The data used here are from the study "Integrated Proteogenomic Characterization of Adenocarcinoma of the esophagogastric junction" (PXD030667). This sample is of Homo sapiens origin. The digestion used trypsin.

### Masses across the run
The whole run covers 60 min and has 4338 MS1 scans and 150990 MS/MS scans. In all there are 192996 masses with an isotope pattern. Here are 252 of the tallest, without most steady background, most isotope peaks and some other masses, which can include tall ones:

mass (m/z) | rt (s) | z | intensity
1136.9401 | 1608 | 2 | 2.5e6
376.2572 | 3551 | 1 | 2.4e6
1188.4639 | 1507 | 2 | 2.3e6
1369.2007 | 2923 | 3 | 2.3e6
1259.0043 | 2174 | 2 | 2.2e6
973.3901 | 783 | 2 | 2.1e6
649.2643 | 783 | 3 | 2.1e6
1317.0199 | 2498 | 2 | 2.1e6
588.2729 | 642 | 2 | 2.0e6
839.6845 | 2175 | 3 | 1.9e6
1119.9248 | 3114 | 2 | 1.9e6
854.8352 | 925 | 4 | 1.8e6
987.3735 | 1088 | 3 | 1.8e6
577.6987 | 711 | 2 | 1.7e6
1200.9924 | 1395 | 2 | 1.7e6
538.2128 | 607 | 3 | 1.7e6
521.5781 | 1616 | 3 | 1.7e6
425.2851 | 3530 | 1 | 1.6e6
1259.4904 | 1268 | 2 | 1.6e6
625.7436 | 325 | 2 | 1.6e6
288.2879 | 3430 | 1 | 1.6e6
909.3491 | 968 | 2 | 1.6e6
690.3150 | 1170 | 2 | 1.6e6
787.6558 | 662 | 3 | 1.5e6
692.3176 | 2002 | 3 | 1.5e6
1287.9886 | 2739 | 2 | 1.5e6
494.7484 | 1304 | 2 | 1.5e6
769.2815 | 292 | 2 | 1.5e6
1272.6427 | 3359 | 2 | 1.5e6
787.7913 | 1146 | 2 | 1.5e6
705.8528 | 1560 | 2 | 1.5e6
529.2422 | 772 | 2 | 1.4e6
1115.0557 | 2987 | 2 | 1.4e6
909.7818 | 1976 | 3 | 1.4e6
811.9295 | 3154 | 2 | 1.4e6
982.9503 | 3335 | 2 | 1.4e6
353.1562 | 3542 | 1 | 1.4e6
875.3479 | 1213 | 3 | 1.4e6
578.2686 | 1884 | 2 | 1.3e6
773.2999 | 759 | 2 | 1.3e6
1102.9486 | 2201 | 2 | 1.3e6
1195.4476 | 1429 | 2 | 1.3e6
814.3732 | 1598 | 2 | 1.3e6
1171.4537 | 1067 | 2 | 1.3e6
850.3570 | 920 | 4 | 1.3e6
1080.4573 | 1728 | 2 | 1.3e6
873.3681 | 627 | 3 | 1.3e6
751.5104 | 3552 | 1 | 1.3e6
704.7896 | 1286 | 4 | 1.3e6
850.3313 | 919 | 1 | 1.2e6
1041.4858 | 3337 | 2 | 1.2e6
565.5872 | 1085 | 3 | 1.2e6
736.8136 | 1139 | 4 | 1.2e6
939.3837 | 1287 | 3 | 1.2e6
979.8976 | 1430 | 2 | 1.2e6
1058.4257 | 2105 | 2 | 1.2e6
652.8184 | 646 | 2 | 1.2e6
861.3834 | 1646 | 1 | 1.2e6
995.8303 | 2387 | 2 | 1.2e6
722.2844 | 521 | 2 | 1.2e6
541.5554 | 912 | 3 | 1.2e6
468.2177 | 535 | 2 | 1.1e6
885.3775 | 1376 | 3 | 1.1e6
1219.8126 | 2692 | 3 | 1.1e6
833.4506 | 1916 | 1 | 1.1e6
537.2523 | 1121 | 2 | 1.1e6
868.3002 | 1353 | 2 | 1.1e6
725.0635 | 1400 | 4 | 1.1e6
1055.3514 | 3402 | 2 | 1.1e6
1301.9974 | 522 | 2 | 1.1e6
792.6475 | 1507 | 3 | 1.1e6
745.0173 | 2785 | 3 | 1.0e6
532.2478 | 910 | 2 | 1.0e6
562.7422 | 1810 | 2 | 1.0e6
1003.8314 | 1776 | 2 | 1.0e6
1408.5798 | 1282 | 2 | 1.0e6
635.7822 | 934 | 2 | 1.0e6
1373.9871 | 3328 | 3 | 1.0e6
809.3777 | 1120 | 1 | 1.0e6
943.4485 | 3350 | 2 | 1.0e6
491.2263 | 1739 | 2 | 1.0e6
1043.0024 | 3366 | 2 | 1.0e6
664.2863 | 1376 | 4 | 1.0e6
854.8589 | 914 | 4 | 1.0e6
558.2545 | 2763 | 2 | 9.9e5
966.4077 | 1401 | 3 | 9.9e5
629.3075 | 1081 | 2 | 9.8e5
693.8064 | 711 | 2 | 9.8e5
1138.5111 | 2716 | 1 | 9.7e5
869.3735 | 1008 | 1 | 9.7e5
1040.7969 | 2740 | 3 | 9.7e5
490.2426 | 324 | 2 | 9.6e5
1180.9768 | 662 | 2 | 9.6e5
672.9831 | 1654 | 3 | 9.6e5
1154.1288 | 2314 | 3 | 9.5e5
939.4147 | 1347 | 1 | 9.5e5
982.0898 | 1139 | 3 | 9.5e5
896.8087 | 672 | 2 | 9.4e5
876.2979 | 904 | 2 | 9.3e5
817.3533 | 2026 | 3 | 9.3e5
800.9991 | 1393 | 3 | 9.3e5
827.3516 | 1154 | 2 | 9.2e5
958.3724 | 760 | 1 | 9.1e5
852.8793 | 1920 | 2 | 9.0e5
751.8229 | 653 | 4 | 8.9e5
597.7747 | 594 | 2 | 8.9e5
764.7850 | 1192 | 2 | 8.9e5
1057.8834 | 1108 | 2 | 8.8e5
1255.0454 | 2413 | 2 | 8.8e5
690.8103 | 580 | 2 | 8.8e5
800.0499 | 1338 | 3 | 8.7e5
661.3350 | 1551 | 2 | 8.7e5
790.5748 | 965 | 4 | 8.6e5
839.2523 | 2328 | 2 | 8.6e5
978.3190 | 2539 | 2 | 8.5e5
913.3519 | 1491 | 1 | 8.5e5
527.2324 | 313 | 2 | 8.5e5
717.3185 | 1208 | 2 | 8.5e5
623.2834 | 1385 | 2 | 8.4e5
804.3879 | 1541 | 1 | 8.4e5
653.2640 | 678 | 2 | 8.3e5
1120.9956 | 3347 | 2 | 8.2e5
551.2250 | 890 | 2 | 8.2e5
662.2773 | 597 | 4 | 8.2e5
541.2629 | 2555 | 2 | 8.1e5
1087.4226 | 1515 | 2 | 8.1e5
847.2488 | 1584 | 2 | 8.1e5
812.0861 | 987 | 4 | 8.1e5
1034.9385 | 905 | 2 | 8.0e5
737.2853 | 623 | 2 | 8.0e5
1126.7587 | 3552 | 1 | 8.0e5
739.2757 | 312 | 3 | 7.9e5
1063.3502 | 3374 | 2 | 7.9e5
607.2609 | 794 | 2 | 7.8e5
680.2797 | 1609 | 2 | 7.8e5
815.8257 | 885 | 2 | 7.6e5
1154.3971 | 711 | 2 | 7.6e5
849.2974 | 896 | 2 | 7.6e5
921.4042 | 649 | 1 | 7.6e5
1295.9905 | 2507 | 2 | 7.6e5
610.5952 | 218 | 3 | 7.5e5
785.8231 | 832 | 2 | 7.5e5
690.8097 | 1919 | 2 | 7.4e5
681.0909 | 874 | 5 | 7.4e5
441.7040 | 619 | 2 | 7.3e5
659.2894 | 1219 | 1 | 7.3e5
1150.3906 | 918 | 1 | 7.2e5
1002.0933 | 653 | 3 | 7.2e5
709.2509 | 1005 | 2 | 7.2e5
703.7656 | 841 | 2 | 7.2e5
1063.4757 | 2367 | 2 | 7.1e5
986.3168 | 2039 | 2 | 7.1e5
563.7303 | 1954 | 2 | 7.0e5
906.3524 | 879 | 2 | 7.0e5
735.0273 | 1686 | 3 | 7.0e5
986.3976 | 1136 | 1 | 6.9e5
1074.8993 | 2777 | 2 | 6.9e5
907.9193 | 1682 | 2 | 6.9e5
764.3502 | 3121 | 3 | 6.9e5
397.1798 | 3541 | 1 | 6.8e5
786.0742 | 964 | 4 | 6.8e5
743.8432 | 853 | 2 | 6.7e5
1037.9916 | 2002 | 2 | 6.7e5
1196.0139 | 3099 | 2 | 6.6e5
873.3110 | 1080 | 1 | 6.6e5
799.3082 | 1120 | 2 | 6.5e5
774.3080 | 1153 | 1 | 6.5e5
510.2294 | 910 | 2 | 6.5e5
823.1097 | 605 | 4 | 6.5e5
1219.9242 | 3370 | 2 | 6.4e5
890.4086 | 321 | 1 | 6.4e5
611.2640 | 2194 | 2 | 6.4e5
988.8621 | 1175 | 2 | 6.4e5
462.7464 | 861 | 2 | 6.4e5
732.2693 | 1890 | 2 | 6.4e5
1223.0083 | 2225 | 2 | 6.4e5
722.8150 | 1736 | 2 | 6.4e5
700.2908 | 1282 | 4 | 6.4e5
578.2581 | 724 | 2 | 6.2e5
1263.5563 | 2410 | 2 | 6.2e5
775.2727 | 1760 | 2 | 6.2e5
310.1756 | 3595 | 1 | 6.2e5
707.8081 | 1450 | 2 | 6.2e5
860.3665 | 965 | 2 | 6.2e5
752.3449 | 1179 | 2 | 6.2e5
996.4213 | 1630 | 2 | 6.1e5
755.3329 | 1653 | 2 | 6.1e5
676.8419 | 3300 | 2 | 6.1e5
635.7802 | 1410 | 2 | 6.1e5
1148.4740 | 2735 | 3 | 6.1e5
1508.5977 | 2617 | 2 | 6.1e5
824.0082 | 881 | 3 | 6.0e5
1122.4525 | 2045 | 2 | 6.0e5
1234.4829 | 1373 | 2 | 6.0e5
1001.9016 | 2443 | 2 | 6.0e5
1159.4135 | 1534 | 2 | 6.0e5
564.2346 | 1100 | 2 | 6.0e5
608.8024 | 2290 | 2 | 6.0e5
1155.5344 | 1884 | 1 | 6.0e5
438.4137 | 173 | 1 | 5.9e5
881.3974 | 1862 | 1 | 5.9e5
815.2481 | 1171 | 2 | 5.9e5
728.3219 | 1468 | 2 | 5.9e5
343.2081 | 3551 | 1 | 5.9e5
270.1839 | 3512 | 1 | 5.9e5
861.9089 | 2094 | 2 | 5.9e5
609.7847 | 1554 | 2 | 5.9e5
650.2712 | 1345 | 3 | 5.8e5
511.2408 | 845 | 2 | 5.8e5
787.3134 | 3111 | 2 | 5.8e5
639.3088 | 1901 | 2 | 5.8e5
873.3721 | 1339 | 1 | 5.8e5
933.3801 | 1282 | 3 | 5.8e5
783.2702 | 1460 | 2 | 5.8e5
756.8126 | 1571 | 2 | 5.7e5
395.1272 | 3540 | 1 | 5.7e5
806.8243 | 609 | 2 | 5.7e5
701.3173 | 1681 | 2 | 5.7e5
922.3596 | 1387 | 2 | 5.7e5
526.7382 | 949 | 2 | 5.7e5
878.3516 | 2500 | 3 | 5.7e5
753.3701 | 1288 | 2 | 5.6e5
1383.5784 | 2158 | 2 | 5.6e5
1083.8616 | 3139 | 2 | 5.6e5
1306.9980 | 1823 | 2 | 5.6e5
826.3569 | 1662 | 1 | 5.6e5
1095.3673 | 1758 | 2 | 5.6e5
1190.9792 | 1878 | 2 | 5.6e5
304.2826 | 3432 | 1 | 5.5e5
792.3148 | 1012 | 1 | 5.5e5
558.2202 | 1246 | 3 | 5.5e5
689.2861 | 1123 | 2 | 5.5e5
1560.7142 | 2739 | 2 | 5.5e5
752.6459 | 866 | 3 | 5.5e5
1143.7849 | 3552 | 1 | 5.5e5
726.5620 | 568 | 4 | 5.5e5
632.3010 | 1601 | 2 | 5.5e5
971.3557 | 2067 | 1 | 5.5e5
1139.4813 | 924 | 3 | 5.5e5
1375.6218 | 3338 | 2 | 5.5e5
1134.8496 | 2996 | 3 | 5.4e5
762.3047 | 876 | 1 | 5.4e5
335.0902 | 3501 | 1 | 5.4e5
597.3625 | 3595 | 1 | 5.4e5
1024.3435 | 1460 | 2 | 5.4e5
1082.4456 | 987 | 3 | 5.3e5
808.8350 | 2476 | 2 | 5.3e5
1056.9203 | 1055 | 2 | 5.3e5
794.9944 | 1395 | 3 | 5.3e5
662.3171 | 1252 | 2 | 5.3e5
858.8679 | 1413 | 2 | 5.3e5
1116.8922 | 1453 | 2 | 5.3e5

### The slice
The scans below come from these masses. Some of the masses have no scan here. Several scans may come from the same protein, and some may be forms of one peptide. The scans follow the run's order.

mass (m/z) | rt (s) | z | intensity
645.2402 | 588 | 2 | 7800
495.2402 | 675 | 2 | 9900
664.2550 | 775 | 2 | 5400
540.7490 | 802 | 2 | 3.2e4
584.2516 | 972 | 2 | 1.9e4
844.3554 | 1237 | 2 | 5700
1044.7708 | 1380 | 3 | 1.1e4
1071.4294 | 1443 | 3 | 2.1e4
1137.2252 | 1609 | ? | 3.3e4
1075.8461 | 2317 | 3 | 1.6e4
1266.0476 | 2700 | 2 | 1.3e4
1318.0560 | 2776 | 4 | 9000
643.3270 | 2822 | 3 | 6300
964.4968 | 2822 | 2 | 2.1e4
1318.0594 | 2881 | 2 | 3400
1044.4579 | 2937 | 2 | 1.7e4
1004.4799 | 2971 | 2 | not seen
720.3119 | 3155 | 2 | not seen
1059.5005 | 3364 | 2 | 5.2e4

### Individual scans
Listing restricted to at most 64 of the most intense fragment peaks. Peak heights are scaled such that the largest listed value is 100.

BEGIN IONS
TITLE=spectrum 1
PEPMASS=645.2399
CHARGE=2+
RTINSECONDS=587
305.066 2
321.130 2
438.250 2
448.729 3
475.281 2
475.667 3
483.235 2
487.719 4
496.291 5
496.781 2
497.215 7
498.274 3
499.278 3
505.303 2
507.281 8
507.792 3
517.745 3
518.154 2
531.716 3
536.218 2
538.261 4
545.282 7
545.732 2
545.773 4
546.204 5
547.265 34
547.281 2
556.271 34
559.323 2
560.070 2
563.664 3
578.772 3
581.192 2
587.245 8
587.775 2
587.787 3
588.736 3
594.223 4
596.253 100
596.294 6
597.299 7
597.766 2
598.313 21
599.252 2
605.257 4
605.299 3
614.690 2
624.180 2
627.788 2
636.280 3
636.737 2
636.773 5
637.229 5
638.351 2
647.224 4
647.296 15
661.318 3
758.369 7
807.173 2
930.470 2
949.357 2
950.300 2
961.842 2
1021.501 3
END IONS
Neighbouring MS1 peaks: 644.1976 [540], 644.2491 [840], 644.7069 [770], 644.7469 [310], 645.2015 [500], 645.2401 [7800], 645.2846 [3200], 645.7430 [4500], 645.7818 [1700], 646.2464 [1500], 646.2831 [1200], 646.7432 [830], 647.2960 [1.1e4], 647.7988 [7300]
Putative peptide: HS(ph)ATPEDHC(cam)R - 50%; HSAT(ph)PEDHC(cam)R - 5%
Source protein: GTP-binding protein GEM (GEM, P55040), if the peptide is right
Labelled peaks (best match): 305.07: b(2) | 587.25: y(4) | 596.25: precursor-H3PO4(2+) | 605.26: b(6)-H3PO4 | 636.74: precursor-NH3(2+)

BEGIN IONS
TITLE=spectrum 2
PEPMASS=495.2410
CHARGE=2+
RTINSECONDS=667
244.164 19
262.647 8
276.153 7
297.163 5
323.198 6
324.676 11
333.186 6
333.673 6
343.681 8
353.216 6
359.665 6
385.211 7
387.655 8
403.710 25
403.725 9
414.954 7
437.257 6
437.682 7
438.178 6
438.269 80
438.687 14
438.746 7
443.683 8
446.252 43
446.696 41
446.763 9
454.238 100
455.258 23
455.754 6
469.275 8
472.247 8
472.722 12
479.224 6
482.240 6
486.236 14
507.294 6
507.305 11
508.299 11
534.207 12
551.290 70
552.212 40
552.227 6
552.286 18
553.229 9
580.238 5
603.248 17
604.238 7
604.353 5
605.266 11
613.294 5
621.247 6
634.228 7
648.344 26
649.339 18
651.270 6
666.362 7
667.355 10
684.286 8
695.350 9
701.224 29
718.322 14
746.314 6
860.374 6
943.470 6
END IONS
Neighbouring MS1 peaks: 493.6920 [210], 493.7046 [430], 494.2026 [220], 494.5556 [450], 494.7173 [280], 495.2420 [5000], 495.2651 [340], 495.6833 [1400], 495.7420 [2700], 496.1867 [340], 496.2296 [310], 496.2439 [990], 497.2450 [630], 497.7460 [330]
Putative peptide: LRDS(ph)PPPK - 99%
Source protein: Serine/threonine-protein kinase PAK 6 (PAK6, Q9NQU5)
Labelled peaks: 244.16: y(2) | 324.68: b(6)-H3PO4(2+) | 438.27: y(4) | 446.25: precursor-H3PO4(2+) | 454.24: b(4)-H3PO4 | 486.24: precursor-H2O(2+) | 507.29: y(5)-H3PO4 | 534.21: b(4)-H2O | 551.29: b(5)-H3PO4 | 552.21: b(4) | 605.27: y(5) | 648.34: b(6)-H3PO4 | 718.32: a(6) | 746.31: b(6)

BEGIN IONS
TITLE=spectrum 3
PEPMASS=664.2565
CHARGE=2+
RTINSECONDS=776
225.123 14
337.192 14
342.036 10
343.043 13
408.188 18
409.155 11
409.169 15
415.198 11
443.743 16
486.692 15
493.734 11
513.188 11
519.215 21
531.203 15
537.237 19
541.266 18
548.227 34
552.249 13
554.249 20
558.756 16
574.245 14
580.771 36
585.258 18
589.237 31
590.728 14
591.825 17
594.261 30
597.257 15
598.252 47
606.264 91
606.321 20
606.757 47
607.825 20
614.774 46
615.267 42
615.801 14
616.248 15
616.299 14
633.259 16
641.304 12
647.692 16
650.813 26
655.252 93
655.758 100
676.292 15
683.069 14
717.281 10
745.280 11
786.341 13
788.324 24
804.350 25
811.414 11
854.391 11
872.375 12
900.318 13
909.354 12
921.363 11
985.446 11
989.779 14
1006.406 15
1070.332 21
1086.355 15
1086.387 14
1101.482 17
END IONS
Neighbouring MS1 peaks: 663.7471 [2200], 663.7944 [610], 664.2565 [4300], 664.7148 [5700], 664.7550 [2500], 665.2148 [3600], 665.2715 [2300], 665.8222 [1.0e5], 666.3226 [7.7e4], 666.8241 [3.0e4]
Putative peptide: QLS(ph)DQQDEER - 99%
Source protein: EH domain-binding protein 1 (EHBP1, Q8NDI1)
Labelled peaks: 225.12: b(2)-NH3 | 409.16: b(3) | 415.20: y(3)-H2O | 531.20: y(4)-NH3 | 548.23: y(4) | 554.25: b(5)-H3PO4 | 615.27: precursor-H3PO4(2+) | 655.25: precursor-H2O(2+) | 655.76: precursor-NH3(2+) | 676.29: y(5) | 786.34: y(6)-H2O | 804.35: y(6) | 1086.39: y(8) | 1101.48: y(9)-H3PO4

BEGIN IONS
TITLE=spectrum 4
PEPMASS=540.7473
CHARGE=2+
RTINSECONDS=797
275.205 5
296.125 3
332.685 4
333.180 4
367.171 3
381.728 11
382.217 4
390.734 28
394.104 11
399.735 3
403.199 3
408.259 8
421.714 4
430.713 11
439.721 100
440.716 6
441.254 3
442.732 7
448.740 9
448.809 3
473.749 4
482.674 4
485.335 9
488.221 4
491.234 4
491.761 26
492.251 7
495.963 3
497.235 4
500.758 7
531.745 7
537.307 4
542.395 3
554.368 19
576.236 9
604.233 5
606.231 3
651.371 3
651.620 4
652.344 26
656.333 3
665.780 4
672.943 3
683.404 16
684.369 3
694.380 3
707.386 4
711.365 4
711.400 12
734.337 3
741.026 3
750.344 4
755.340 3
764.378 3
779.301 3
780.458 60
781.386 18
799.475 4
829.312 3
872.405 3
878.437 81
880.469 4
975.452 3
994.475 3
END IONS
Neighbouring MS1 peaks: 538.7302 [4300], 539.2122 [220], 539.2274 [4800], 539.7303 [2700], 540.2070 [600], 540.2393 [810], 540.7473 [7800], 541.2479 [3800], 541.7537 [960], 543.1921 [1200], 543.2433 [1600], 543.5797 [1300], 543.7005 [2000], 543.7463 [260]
Putative peptide: SDPES(ph)PIKK - 99%
Source protein: EH domain-binding protein 1 (EHBP1, Q8NDI1)
Labelled peaks: 275.21: y(2) | 390.73: y(7)-H3PO4(2+) | 430.71: y(7)-H2O(2+) | 439.72: y(7)(2+) | 485.34: y(4) | 488.22: y(8)-H2O(2+) | 491.76: precursor-H3PO4(2+) | 497.24: y(8)(2+) | 531.75: precursor-H2O(2+) | 554.37: y(5)-H3PO4 | 604.23: internal PES(ph)PI | 652.34: y(5) | 683.40: y(6)-H3PO4 | 780.46: y(7)-H3PO4 | 781.39: y(6) | 878.44: y(7) | 975.45: y(8)-H2O

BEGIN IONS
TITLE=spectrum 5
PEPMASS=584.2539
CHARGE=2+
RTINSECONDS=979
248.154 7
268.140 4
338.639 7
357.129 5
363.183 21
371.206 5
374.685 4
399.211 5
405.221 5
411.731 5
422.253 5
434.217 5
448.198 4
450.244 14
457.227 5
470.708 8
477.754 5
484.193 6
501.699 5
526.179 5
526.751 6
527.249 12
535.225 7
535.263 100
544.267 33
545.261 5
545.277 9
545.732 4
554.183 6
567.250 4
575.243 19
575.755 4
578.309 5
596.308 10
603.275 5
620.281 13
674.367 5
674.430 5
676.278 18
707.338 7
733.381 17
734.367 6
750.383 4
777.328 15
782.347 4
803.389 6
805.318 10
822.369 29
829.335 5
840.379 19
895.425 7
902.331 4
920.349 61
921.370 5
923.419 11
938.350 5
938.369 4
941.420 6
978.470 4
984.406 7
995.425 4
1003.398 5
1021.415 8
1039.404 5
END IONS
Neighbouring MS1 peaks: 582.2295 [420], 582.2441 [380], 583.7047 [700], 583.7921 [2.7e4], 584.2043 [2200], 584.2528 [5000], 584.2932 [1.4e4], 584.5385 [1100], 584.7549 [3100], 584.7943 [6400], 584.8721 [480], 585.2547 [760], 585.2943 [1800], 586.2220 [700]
Putative peptide: (pyro)-QRS(ph)IQEDTK - 99%
Source protein: EH domain-binding protein 1 (EHBP1, Q8NDI1)
Labelled peaks: 268.14: b(2) | 338.64: b(5)(2+) | 363.18: y(3) | 450.24: b(4)-H3PO4 | 535.26: precursor-H3PO4(2+) | 575.24: precursor-H2O(2+) | 578.31: b(5)-H3PO4 | 620.28: y(5) | 676.28: b(5) | 707.34: b(6)-H3PO4 | 733.38: y(6) | 777.33: a(6) | 805.32: b(6) | 822.37: b(7)-H3PO4 | 902.33: b(7)-H2O | 920.35: b(7) | 923.42: b(8)-H3PO4 | 1003.40: b(8)-H2O | 1021.42: b(8)

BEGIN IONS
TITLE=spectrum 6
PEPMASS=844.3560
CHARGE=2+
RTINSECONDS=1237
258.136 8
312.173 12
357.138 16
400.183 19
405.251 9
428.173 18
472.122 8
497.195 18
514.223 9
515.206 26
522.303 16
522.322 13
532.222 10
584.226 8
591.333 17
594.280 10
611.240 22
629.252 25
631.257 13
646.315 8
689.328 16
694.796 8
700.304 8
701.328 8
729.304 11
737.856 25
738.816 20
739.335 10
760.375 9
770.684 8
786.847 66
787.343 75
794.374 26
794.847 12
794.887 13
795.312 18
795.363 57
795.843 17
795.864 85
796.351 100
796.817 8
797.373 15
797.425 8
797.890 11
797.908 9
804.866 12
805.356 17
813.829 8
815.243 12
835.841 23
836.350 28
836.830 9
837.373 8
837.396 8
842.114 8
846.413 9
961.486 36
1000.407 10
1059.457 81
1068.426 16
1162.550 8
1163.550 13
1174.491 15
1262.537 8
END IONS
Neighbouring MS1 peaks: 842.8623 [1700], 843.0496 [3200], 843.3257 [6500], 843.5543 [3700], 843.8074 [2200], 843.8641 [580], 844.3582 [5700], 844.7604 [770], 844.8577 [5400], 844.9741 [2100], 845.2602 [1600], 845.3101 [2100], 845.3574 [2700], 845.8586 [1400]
Putative peptide: DPSGASNPSADS(ph)PLHR - 98%
Source protein: Hepatocyte nuclear factor 3-alpha (FOXA1, P55317)
Labelled peaks: 312.17: y(2) | 357.14: b(4) | 400.18: a(5) | 428.17: b(5) | 497.20: b(6)-H2O | 514.22: internal PSGASN | 515.21: b(6) | 522.30: y(4) | 591.33: y(5)-H3PO4 | 611.24: b(7)-H2O | 629.25: b(7) | 689.33: y(14)-H3PO4(2+) | 694.80: y(13)(2+) | 729.30: y(14)-H2O(2+) | 737.86: y(15)-H3PO4(2+) | 786.85: y(15)(2+) | 787.34: y(15)(2+) iso1 | 795.31: b(9)-H2O | 795.36: precursor-H3PO4(2+) | 795.86: precursor-H3PO4(2+) iso1 | 835.84: precursor-NH3(2+) | 836.35: precursor-NH3(2+) iso1 | 961.49: y(9)-H3PO4 | 1059.46: y(9) | 1068.43: b(12)-H3PO4 | 1162.55: y(11)-H3PO4

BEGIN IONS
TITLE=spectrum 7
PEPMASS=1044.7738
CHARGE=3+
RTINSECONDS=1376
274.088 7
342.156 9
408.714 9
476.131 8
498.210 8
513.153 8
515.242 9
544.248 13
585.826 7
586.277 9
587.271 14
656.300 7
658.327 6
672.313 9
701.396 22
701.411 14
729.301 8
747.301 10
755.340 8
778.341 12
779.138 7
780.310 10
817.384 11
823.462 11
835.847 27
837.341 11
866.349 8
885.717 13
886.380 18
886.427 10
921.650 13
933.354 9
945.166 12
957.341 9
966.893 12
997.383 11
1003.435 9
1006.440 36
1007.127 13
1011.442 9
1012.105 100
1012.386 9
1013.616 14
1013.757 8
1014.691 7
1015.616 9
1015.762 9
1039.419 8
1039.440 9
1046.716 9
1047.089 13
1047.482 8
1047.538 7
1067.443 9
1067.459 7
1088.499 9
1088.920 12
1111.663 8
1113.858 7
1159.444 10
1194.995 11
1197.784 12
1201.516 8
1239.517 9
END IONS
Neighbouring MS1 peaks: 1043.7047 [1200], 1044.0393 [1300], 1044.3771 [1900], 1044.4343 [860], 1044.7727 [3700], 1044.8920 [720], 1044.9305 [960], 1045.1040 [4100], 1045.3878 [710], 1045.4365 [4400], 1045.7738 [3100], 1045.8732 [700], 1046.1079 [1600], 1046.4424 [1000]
Putative peptide: KEEQAASAAAEDTC(cam)DVGVSS(ph)DDDKGAQAAR - 45%; KEEQAASAAAEDTC(cam)DVGVS(ph)SDDDKGAQAAR - 35%; KEEQAASAAAEDT(ph)C(cam)DVGVSSDDDKGAQAAR - 5%
Source protein: Phosphatidate phosphatase LPIN2 (LPIN2, Q92539)
Labelled peaks (best match): 408.71: y(8)(2+) | 498.21: b(4)-NH3 | 515.24: b(4) | 586.28: b(5) | 701.41: y(7) | 778.34: y(15)(2+) | 780.31: b(15)-H2O(2+) | 835.85: y(16)(2+) | 886.43: b(9) | 1012.11: precursor-H3PO4(3+) | 1039.44: y(20)-H3PO4(2+) | 1159.44: y(22)(2+) | 1195.00: y(23)(2+) | 1201.52: b(12)

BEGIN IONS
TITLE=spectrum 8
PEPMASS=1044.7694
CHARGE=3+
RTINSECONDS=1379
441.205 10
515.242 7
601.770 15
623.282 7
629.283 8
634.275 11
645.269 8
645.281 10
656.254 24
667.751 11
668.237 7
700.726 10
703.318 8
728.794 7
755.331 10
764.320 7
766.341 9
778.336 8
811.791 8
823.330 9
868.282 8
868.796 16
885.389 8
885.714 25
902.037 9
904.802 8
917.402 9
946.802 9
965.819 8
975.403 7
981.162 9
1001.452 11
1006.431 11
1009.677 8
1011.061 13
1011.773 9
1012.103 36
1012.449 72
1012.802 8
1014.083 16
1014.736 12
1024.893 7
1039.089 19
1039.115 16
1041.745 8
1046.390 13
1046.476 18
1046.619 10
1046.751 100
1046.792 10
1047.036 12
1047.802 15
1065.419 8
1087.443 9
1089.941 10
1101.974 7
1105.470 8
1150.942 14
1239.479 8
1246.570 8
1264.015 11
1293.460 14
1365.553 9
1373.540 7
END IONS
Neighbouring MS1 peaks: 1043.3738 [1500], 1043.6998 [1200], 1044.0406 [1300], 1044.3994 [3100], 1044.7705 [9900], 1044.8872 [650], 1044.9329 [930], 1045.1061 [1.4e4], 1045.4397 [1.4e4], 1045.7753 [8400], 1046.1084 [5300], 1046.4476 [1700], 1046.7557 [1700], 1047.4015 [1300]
Putative peptide: KEEQAASAAAEDTC(cam)DVGVSS(ph)DDDKGAQAAR - 45%; KEEQAASAAAEDTC(cam)DVGVS(ph)SDDDKGAQAAR - 15%
Source protein: Phosphatidate phosphatase LPIN2 (LPIN2, Q92539), if the peptide is right
Labelled peaks (best match): 515.24: b(4) | 601.77: y(12)-H3PO4(2+) | 728.79: y(14)(2+) | 778.34: y(15)(2+) | 917.40: y(18)-H3PO4(2+) | 1012.10: precursor-H3PO4(3+) | 1039.09: precursor-NH3(3+) | 1046.48: y(10) | 1150.94: y(22)-NH3(2+) | 1373.54: y(27)(2+)

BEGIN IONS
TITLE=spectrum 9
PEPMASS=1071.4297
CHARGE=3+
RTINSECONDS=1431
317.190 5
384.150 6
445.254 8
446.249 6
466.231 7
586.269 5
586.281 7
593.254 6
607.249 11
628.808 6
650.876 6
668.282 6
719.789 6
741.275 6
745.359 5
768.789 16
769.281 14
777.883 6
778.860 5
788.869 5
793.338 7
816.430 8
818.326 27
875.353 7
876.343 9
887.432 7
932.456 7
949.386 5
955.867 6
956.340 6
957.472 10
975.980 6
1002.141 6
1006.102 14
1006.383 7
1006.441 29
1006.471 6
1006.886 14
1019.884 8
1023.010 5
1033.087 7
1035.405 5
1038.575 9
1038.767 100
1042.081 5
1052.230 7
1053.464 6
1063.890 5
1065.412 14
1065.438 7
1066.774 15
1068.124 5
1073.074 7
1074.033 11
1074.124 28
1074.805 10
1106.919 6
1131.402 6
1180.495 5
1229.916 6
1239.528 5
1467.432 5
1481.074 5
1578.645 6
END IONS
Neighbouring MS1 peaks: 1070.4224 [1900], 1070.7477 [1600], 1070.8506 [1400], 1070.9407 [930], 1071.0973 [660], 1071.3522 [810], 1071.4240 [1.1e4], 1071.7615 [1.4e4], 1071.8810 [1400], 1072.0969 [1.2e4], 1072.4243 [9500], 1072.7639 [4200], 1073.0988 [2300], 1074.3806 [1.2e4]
Putative peptide: KEEQAASAAAEDTC(cam)DVGVS(ph)S(ph)DDDKGAQAAR - 90%
Source protein: Phosphatidate phosphatase LPIN2 (LPIN2, Q92539)
Labelled peaks: 317.19: y(3) | 445.25: y(4) | 466.23: y(9)(2+) | 586.28: b(5) | 607.25: y(11)(2+) | 719.79: y(14)-H3PO4(2+) | 768.79: y(14)(2+) | 816.43: y(8) | 818.33: y(15)(2+) | 955.87: y(17)(2+) | 957.47: b(10) | 1006.38: y(18)(2+) | 1006.89: y(18)(2+) iso1 | 1038.77: precursor-H3PO4(3+) | 1063.89: y(19)(2+) | 1065.44: precursor-H2O(3+)

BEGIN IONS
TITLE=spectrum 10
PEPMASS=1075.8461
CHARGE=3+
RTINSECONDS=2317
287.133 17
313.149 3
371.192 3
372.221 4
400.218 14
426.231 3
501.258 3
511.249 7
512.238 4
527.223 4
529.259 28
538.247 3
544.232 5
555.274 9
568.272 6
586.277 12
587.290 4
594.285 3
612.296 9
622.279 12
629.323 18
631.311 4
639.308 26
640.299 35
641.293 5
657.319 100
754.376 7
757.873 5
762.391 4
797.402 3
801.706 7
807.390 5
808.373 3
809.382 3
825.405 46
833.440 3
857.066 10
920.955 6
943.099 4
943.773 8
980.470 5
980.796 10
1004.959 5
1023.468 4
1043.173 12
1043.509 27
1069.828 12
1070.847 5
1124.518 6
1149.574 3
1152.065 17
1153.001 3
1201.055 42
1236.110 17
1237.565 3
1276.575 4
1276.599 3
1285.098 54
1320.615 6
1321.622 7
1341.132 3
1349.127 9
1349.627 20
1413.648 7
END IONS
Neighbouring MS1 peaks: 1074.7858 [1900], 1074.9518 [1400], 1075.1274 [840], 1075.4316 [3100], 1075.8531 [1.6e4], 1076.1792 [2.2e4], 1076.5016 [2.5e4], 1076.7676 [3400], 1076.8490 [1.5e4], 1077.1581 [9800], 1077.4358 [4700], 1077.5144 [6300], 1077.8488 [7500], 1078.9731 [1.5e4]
Putative peptide: TGQLEGAPAPGPAAS(ph)PQTLDHSGATATGGASELK - 90%
Source protein: Hepatocyte nuclear factor 3-alpha (FOXA1, P55317)
Labelled peaks: 287.13: b(3) | 371.19: internal QLE | 372.22: a(4) | 400.22: b(4) | 511.25: b(5)-H2O | 512.24: b(5)-NH3 | 529.26: b(5) | 555.27: internal PQTLD | 568.27: b(6)-H2O | 586.28: b(6) | 629.32: a(7) | 639.31: b(7)-H2O | 640.30: b(7)-NH3 | 657.32: b(7) | 754.38: b(8) | 757.87: y(16)(2+) | 762.39: y(8) | 807.39: b(9)-H2O | 808.37: b(9)-NH3 | 825.41: b(9) | 833.44: y(9) | 920.96: y(19)(2+) | 1043.17: precursor-H3PO4(3+) | 1043.51: precursor-H3PO4(3+) iso1 | 1069.83: precursor-H2O(3+) | 1149.57: y(13) | 1152.07: y(25)-H3PO4(2+) | 1201.06: y(25)(2+) | 1236.11: y(27)-H3PO4(2+) | 1276.58: y(27)-NH3(2+) | 1285.10: y(27)(2+) | 1320.62: y(28)(2+) | 1349.13: y(29)(2+) | 1349.63: y(29)(2+) iso1 | 1413.65: y(30)(2+)

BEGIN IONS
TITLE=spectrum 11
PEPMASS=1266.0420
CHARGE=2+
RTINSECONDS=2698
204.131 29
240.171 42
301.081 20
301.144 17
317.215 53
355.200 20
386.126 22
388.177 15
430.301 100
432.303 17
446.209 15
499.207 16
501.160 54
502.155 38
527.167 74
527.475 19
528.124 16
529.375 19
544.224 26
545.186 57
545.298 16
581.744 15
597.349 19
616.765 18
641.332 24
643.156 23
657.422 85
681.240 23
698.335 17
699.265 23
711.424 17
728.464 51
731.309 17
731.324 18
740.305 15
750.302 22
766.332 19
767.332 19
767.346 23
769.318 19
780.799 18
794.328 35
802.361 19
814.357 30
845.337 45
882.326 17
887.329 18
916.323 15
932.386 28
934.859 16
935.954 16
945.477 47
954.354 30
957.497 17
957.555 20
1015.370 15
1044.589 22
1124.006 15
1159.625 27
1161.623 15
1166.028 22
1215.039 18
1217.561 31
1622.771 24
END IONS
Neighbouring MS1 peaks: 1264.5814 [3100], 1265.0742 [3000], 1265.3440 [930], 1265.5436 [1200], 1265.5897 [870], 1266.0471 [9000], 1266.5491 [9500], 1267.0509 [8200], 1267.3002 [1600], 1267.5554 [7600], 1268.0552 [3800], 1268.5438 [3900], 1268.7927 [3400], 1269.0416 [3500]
Putative peptide: T(ph)SGSDDPGIC(cam)SNTDSTQAQVLLGK - 30%; TSGSDDPGIC(cam)S(ph)NTDSTQAQVLLGK - 25%; TSGS(ph)DDPGIC(cam)SNTDSTQAQVLLGK - 15%; TS(ph)GSDDPGIC(cam)SNTDSTQAQVLLGK - 15%
Source protein: EH domain-binding protein 1 (EHBP1, Q8NDI1)
Labelled peaks (best match): 204.13: y(2) | 317.22: y(3) | 388.18: internal STQA | 430.30: y(4) | 528.12: b(5) | 529.38: y(5) | 545.19: b(6)-H3PO4 | 643.16: b(6) | 657.42: y(6) | 699.27: b(8)-H3PO4 | 711.42: y(7)-NH3 | 728.46: y(7) | 935.95: y(18)-H2O(2+) | 957.56: y(9) | 1044.59: y(10) | 1159.63: y(11)

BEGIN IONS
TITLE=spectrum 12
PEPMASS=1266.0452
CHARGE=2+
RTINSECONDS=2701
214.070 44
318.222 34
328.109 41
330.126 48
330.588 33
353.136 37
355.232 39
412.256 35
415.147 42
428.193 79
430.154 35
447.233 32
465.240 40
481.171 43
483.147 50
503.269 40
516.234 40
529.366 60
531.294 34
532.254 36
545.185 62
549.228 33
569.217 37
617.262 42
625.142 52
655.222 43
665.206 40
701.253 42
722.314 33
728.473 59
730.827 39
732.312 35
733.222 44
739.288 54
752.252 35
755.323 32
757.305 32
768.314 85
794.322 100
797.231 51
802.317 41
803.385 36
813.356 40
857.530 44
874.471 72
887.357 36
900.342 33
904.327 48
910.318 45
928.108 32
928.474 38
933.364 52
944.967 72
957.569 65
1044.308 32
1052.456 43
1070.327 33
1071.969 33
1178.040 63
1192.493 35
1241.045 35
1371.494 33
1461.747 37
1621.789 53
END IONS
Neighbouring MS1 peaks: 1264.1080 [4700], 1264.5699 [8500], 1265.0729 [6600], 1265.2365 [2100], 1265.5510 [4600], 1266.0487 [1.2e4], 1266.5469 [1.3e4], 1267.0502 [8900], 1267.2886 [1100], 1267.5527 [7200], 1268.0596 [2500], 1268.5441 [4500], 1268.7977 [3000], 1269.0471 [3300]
Putative peptide: T(ph)SGSDDPGIC(cam)SNTDSTQAQVLLGK - 35%; TSGS(ph)DDPGIC(cam)SNTDSTQAQVLLGK - 30%; TS(ph)GSDDPGIC(cam)SNTDSTQAQVLLGK - 25%
Source protein: EH domain-binding protein 1 (EHBP1, Q8NDI1)
Labelled peaks (best match): 412.26: internal AQVL | 415.15: internal SDDP | 428.19: internal PGIC(cam) | 430.15: b(5)-H3PO4 | 529.37: y(5) | 545.19: b(6)-H3PO4 | 625.14: b(6)-H2O | 728.47: y(7) | 797.23: b(8) | 910.32: b(9) | 944.97: y(18)(2+) | 957.57: y(9) | 1461.75: y(14) | 1621.79: y(15)

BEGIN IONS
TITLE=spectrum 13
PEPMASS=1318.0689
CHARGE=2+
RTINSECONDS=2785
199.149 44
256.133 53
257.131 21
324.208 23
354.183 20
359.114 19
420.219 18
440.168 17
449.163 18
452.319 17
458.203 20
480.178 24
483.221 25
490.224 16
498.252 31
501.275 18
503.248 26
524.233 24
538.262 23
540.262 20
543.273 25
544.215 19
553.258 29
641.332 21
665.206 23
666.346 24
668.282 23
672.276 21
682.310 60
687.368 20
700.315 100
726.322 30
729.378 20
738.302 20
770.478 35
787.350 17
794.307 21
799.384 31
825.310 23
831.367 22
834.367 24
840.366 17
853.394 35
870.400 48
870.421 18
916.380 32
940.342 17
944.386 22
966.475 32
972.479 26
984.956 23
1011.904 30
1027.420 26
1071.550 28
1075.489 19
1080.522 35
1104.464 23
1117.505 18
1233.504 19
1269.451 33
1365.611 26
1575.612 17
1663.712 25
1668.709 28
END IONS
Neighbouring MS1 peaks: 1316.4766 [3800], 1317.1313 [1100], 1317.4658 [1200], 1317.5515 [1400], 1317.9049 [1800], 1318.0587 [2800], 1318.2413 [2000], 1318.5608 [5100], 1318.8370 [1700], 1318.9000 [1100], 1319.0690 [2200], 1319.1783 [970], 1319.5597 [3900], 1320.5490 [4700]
Putative peptide: DSPASLEVASSQS(ph)SENLEEDAVYK - 50%; DSPASLEVASSQSS(ph)ENLEEDAVYK - 30%; DSPASLEVASS(ph)QSSENLEEDAVYK - 5%
Source protein: Caspase-4 (CASP4, P49662)
Labelled peaks (best match): 553.26: b(6)-H2O | 682.31: b(7)-H2O | 700.32: b(7) | 799.38: b(8) | 834.37: y(15)-H3PO4(2+) | 853.39: y(7) | 870.42: b(9) | 966.48: y(8) | 1080.52: y(9) | 1365.61: y(12)-H3PO4

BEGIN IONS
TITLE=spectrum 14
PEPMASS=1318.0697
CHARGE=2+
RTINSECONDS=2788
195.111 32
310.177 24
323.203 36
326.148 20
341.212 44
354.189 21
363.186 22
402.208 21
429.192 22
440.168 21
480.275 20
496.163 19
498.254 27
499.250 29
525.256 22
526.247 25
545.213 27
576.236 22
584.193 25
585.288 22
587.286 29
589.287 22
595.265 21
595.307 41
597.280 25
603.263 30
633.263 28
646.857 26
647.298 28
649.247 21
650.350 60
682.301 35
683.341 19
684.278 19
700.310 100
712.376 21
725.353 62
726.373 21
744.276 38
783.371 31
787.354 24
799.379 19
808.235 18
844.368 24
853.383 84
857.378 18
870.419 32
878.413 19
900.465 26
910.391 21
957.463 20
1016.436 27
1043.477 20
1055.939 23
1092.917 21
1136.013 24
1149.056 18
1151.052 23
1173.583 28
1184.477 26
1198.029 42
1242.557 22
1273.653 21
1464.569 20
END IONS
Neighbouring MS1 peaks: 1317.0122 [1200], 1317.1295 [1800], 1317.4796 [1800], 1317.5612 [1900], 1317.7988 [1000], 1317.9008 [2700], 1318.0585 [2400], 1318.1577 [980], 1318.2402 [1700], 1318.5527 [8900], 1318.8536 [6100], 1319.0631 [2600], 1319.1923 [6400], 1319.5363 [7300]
Putative peptide: DSPASLEVASSQSS(ph)ENLEEDAVYK - 50%; DSPASLEVASSQS(ph)SENLEEDAVYK - 25%; DSPASLEVASS(ph)QSSENLEEDAVYK - 5%; DSPASLEVAS(ph)SQSSENLEEDAVYK - 5%
Source protein: Caspase-4 (CASP4, P49662)
Labelled peaks (best match): 310.18: y(2) | 480.28: y(4) | 498.25: internal PASLE | 595.31: y(5) | 682.30: b(7)-H2O | 700.31: b(7) | 799.38: b(8) | 853.38: y(7) | 870.42: b(9) | 957.46: b(10) | 1242.56: b(13)-NH3

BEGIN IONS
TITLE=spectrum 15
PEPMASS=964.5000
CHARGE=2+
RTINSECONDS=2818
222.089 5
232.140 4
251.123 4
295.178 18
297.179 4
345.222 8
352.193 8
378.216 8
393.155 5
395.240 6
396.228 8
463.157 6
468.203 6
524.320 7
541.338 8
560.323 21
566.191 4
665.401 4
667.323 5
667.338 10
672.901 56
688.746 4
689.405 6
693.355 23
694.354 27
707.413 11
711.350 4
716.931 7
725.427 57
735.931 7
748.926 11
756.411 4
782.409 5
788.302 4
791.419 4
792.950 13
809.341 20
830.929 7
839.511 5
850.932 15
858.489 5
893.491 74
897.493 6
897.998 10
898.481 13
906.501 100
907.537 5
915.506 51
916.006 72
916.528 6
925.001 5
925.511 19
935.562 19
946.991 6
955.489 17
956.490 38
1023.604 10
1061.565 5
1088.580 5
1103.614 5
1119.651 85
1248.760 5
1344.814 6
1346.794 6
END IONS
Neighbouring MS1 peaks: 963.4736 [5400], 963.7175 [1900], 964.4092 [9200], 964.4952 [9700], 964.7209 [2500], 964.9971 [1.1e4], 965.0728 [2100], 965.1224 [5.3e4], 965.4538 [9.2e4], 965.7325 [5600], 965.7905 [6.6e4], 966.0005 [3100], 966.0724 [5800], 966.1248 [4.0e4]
Putative peptide: DLSTS(ph)PKPSPIPSPVLGR - 75%; DLS(ph)TSPKPSPIPSPVLGR - 10%
Source protein: EH domain-binding protein 1 (EHBP1, Q8NDI1)
Labelled peaks (best match): 232.14: y(2) | 345.22: y(3) | 393.16: internal S(ph)PK | 524.32: y(5)-NH3 | 541.34: y(5) | 560.32: y(11)(2+) | 566.19: b(5)-H2O | 672.90: y(13)(2+) | 707.41: y(7)-H2O | 725.43: y(7) | 756.41: y(14)(2+) | 809.34: b(7) | 898.48: y(17)-NH3(2+) | 915.51: precursor-H3PO4(2+) | 916.01: precursor-H3PO4(2+) iso1 | 935.56: y(9) | 955.49: precursor-H2O(2+) | 1119.65: y(11) | 1344.81: y(13)

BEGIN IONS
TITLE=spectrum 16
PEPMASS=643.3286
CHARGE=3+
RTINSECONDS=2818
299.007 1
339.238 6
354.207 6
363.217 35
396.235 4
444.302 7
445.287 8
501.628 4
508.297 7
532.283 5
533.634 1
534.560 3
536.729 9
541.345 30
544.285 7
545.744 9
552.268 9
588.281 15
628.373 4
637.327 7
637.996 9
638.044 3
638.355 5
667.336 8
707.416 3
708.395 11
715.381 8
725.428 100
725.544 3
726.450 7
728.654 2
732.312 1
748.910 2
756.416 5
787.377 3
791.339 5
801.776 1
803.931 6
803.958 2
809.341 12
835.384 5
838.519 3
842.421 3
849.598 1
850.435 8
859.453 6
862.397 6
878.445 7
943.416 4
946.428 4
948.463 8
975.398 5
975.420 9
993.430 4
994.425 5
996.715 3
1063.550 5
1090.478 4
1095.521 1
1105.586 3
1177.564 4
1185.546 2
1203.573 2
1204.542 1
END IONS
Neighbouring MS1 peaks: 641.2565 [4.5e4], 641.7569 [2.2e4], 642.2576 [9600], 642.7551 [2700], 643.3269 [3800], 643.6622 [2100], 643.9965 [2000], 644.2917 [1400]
Putative peptide: DLSTS(ph)PKPSPIPSPVLGR - 65%; DLS(ph)TSPKPSPIPSPVLGR - 10%; DLST(ph)SPKPSPIPSPVLGR - 10%
Source protein: EH domain-binding protein 1 (EHBP1, Q8NDI1)
Labelled peaks (best match): 354.21: y(7)-H2O(2+) | 363.22: y(7)(2+) | 536.73: b(10)-H2O(2+) | 541.35: y(5) | 545.74: b(10)(2+) | 628.37: y(6) | 637.33: precursor-H2O(3+) | 707.42: y(7)-H2O | 708.40: y(7)-NH3 | 725.43: y(7) | 756.42: y(14)(2+) | 791.34: b(7)-H2O | 809.34: b(7) | 838.52: y(8) | 850.44: y(16)(2+) | 975.42: b(9)-H2O | 993.43: b(9) | 1090.48: b(10) | 1105.59: b(11)-H3PO4 | 1185.55: b(11)-H2O | 1203.57: b(11)

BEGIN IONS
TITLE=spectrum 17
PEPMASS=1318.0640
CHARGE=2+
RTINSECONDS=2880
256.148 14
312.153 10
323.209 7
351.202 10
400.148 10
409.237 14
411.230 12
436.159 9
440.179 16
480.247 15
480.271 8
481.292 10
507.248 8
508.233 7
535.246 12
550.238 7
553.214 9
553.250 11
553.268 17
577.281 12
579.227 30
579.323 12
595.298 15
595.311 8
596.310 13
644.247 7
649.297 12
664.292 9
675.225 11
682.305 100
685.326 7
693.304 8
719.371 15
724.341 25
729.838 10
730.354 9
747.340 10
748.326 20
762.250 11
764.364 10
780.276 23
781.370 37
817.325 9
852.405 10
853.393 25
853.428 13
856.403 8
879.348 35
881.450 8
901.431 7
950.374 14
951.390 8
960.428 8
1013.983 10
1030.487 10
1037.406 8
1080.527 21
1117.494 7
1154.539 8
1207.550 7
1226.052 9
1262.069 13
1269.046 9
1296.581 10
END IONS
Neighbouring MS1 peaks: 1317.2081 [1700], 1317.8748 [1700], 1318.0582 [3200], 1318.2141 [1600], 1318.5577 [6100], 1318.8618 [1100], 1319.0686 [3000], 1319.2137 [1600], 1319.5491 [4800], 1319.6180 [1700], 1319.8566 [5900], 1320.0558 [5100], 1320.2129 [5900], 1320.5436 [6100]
Putative peptide: DS(ph)PASLEVASSQSSENLEEDAVYK - 65%; DSPAS(ph)LEVASSQSSENLEEDAVYK - 30%
Source protein: Caspase-4 (CASP4, P49662)
Labelled peaks (best match): 409.24: y(3) | 440.18: b(5)-H3PO4 | 480.27: y(4) | 553.27: b(6)-H3PO4 | 595.31: y(5) | 682.31: b(7)-H3PO4 | 724.34: y(6) | 747.34: y(13)-H2O(2+) | 762.25: b(7)-H2O | 780.28: b(7) | 781.37: b(8)-H3PO4 | 852.41: b(9)-H3PO4 | 853.39: y(7) | 879.35: b(8) | 950.37: b(9) | 1037.41: b(10) | 1080.53: y(9) | 1154.54: b(12)-H3PO4 | 1269.05: precursor-H3PO4(2+) | 1296.58: y(11)

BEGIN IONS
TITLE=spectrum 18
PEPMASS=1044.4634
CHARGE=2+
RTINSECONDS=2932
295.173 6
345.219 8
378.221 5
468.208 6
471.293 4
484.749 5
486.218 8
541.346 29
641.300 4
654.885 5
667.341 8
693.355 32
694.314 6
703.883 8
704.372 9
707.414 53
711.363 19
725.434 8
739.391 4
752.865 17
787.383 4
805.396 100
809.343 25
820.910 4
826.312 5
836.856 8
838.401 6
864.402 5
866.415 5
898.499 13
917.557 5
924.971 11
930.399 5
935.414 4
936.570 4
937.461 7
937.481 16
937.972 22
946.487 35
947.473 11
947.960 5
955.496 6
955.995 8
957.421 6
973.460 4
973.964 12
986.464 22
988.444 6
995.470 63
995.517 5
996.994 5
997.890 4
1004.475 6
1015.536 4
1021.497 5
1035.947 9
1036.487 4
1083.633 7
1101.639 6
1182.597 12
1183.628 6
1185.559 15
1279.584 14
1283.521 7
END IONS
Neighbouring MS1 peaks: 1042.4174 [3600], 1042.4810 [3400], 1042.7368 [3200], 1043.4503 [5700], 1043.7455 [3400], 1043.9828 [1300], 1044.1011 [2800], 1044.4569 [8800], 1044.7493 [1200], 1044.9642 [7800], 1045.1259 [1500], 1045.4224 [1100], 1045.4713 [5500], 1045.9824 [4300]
Putative peptide: DLSTS(ph)PKPS(ph)PIPS(ph)PVLGR - 85%; DLS(ph)TSPKPS(ph)PIPS(ph)PVLGR - 10%
Source protein: EH domain-binding protein 1 (EHBP1, Q8NDI1)
Labelled peaks (best match): 345.22: y(3) | 486.22: b(5)-H3PO4 | 541.35: y(5) | 703.88: y(13)-H3PO4(2+) | 707.41: y(7)-H3PO4 | 711.36: b(7)-H3PO4 | 752.87: y(13)(2+) | 787.38: y(7)-H2O | 805.40: y(7) | 809.34: b(7) | 917.56: y(9)-H3PO4 | 930.40: y(16)(2+) | 937.97: y(17)-H3PO4(2+) | 957.42: b(17)(2+) | 995.47: precursor-H3PO4(2+) | 1015.54: y(9) | 1035.95: precursor-NH3(2+) | 1185.56: b(11)-H3PO4 | 1279.58: y(11) | 1283.52: b(11)

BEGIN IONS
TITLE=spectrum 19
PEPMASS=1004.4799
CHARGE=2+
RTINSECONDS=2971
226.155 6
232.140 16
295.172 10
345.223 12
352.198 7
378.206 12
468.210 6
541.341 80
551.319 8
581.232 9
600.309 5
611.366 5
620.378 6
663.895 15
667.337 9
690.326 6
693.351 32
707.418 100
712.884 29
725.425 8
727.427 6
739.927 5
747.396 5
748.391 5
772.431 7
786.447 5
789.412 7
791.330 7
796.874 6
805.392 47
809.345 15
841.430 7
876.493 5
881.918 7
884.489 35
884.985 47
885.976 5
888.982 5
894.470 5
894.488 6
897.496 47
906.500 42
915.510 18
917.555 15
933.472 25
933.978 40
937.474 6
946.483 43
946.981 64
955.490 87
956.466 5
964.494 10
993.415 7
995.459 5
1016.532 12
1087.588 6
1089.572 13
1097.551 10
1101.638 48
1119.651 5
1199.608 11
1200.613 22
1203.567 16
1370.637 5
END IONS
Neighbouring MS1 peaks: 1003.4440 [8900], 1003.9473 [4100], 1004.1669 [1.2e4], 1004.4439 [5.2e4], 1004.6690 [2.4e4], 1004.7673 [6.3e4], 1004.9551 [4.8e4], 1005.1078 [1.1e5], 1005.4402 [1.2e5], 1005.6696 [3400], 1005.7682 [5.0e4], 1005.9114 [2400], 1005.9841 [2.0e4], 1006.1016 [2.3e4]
Relative to scan 18, the neutral mass is about 79.97 Da lighter. Recurring here: that scan's b(7), y(3), y(5) and y(7). Moved by the same mass, divided by the ion's charge: that scan's b(11) to 1203.57, y(11) to 1199.61, y(13)(2+) to 712.88.
Putative peptide: DLSTS(ph)PKPSPIPS(ph)PVLGR - 90%; DLS(ph)TSPKPSPIPS(ph)PVLGR - 5%
Source protein: EH domain-binding protein 1 (EHBP1, Q8NDI1)
Labelled peaks (best match): 226.16: internal PK | 232.14: y(2) | 345.22: y(3) | 541.34: y(5) | 551.32: y(11)-H3PO4(2+) | 600.31: y(11)(2+) | 620.38: internal PKPSPI | 663.90: y(13)-H3PO4(2+) | 690.33: y(6)-H2O | 707.42: y(7)-H3PO4 | 712.88: y(13)(2+) | 747.40: y(14)-H3PO4(2+) | 791.33: b(7)-H2O | 805.39: y(7) | 809.35: b(7) | 841.43: y(16)-H3PO4(2+) | 881.92: y(16)-NH3(2+) | 917.56: y(9)-H3PO4 | 946.98: y(17)(2+) | 955.49: precursor-H3PO4(2+) | 993.42: b(9) | 995.46: precursor-H2O(2+) | 1101.64: y(11)-H3PO4 | 1199.61: y(11) | 1203.57: b(11)

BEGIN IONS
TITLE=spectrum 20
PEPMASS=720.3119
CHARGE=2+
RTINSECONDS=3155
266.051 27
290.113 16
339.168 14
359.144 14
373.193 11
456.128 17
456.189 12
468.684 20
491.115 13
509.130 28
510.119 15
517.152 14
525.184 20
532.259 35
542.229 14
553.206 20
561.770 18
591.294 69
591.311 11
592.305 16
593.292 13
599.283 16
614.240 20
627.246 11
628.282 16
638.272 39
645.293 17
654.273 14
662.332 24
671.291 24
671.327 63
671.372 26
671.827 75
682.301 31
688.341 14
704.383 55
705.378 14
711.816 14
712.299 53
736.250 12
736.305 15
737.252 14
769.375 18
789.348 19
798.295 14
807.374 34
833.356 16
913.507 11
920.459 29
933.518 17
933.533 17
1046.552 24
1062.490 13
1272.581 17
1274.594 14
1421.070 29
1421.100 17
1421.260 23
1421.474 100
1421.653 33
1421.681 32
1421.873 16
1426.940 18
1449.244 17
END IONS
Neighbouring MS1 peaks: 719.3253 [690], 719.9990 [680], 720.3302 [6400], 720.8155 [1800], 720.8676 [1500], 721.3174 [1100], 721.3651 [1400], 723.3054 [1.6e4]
Putative peptide: PS(ph)EDNLISEVEK - 75%
Source protein: Phosphatidate phosphatase LPIN2 (LPIN2, Q92539), if the peptide is right
Labelled peaks: 491.12: b(4)-H2O | 509.13: b(4) | 525.18: b(5)-H3PO4 | 591.29: y(5) | 638.27: b(6)-H3PO4 | 671.33: precursor-H3PO4(2+) | 671.83: precursor-H3PO4(2+) iso1 | 704.38: y(6) | 711.82: precursor-NH3(2+) | 736.25: b(6) | 913.51: y(8)-H2O | 1046.55: y(9)

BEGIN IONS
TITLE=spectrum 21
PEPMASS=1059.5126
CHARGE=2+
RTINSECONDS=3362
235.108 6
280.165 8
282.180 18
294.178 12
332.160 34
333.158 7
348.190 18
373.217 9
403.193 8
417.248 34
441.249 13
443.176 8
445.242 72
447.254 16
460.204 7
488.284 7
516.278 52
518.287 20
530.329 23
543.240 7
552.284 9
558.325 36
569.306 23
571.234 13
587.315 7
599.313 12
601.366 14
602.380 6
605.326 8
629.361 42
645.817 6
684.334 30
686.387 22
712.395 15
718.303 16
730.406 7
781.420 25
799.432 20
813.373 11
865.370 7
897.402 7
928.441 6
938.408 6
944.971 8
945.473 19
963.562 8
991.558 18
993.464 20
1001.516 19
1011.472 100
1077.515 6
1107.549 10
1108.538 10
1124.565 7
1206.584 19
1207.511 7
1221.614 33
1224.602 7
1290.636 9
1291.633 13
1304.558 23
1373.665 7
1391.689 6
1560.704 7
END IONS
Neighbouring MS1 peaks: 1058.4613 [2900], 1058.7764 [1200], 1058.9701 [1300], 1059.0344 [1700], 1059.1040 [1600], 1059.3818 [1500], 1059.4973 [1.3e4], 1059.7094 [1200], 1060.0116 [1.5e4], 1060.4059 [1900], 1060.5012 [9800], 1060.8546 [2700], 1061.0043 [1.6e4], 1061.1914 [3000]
Putative peptide: LPAYLATS(ph)PIPTEDQFFK - 98%
Source protein: Phosphatidate phosphatase LPIN2 (LPIN2, Q92539)
Labelled peaks: 235.11: internal AY | 282.18: b(3) | 294.18: y(2) | 332.16: internal PAY | 348.19: internal AYL | 417.25: a(4) | 441.25: y(3) | 443.18: internal PTED | 445.24: b(4) | 516.28: internal PAYLA | 530.33: a(5) | 552.28: y(4)-NH3 | 558.33: b(5) | 569.31: y(4) | 571.23: internal PTEDQ | 601.37: a(6) | 629.36: b(6) | 645.82: y(11)-H3PO4(2+) | 684.33: y(5) | 712.40: b(7)-H2O | 718.30: internal PTEDQF | 730.41: b(7) | 799.43: b(8)-H3PO4 | 813.37: y(6) | 897.40: b(8) | 993.46: y(8)-H2O | 1011.47: y(8) | 1107.55: b(10) | 1124.57: y(9) | 1221.61: y(10) | 1290.64: y(11)-H3PO4 | 1291.63: y(11)-H3PO4 iso1 | 1391.69: y(12)-H3PO4 | 1560.70: y(13)

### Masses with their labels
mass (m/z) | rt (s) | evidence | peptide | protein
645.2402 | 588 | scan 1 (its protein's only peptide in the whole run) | HS(ph)ATPEDHC(cam)R (uncertain) | GEM, if the peptide is right (rests on one peptide)
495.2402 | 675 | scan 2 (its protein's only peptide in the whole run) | LRDS(ph)PPPK | PAK6 (rests on one peptide)
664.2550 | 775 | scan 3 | QLS(ph)DQQDEER | EHBP1
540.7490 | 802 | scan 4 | SDPES(ph)PIKK | EHBP1
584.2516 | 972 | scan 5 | (pyro)-QRS(ph)IQEDTK | EHBP1
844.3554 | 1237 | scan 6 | DPSGASNPSADS(ph)PLHR | FOXA1
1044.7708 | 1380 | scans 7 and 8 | KEEQAASAAAEDTC(cam)DVGVSS(ph)DDDKGAQAAR (site uncertain) | LPIN2
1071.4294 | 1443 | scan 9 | KEEQAASAAAEDTC(cam)DVGVS(ph)S(ph)DDDKGAQAAR | LPIN2
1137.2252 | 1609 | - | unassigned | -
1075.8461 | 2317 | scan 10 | TGQLEGAPAPGPAAS(ph)PQTLDHSGATATGGASELK | FOXA1
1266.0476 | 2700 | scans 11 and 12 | T(ph)SGSDDPGIC(cam)SNTDSTQAQVLLGK (site uncertain) | EHBP1
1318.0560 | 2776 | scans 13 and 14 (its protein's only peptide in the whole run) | DSPASLEVASSQSS(ph)ENLEEDAVYK (site uncertain) | CASP4 (rests on one peptide)
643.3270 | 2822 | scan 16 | DLSTS(ph)PKPSPIPSPVLGR (site uncertain) | EHBP1
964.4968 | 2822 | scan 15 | DLSTS(ph)PKPSPIPSPVLGR (site uncertain) | EHBP1
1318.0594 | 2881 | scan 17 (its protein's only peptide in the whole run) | DS(ph)PASLEVASSQSSENLEEDAVYK (site uncertain) | CASP4 (rests on one peptide)
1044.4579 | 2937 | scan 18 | DLSTS(ph)PKPS(ph)PIPS(ph)PVLGR (site uncertain) | EHBP1
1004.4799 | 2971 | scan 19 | DLSTS(ph)PKPSPIPS(ph)PVLGR (site uncertain) | EHBP1
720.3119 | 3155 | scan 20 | PS(ph)EDNLISEVEK (uncertain) | LPIN2, if the peptide is right
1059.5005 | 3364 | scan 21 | LPAYLATS(ph)PIPTEDQFFK | LPIN2

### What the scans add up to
- Scans 3, 4, 5, 11, 12, 15, 16, 18 and 19: 5 peptides of EH domain-binding protein 1 (EHBP1, Q8NDI1). These scans cover residues 424-441, 663-686, 747-755, 852-861 and 1033-1041 of its 1231 residues.
- Scans 6 and 10: 2 peptides of Hepatocyte nuclear factor 3-alpha (FOXA1, P55317). These scans cover residues 296-311 and 317-350 of its 472 residues.
- Scans 7, 9 and 21: 2 peptides of Phosphatidate phosphatase LPIN2 (LPIN2, Q92539). These scans cover residues 99-116 and 168-197 of its 896 residues. Scans 8 and 20 may belong here too.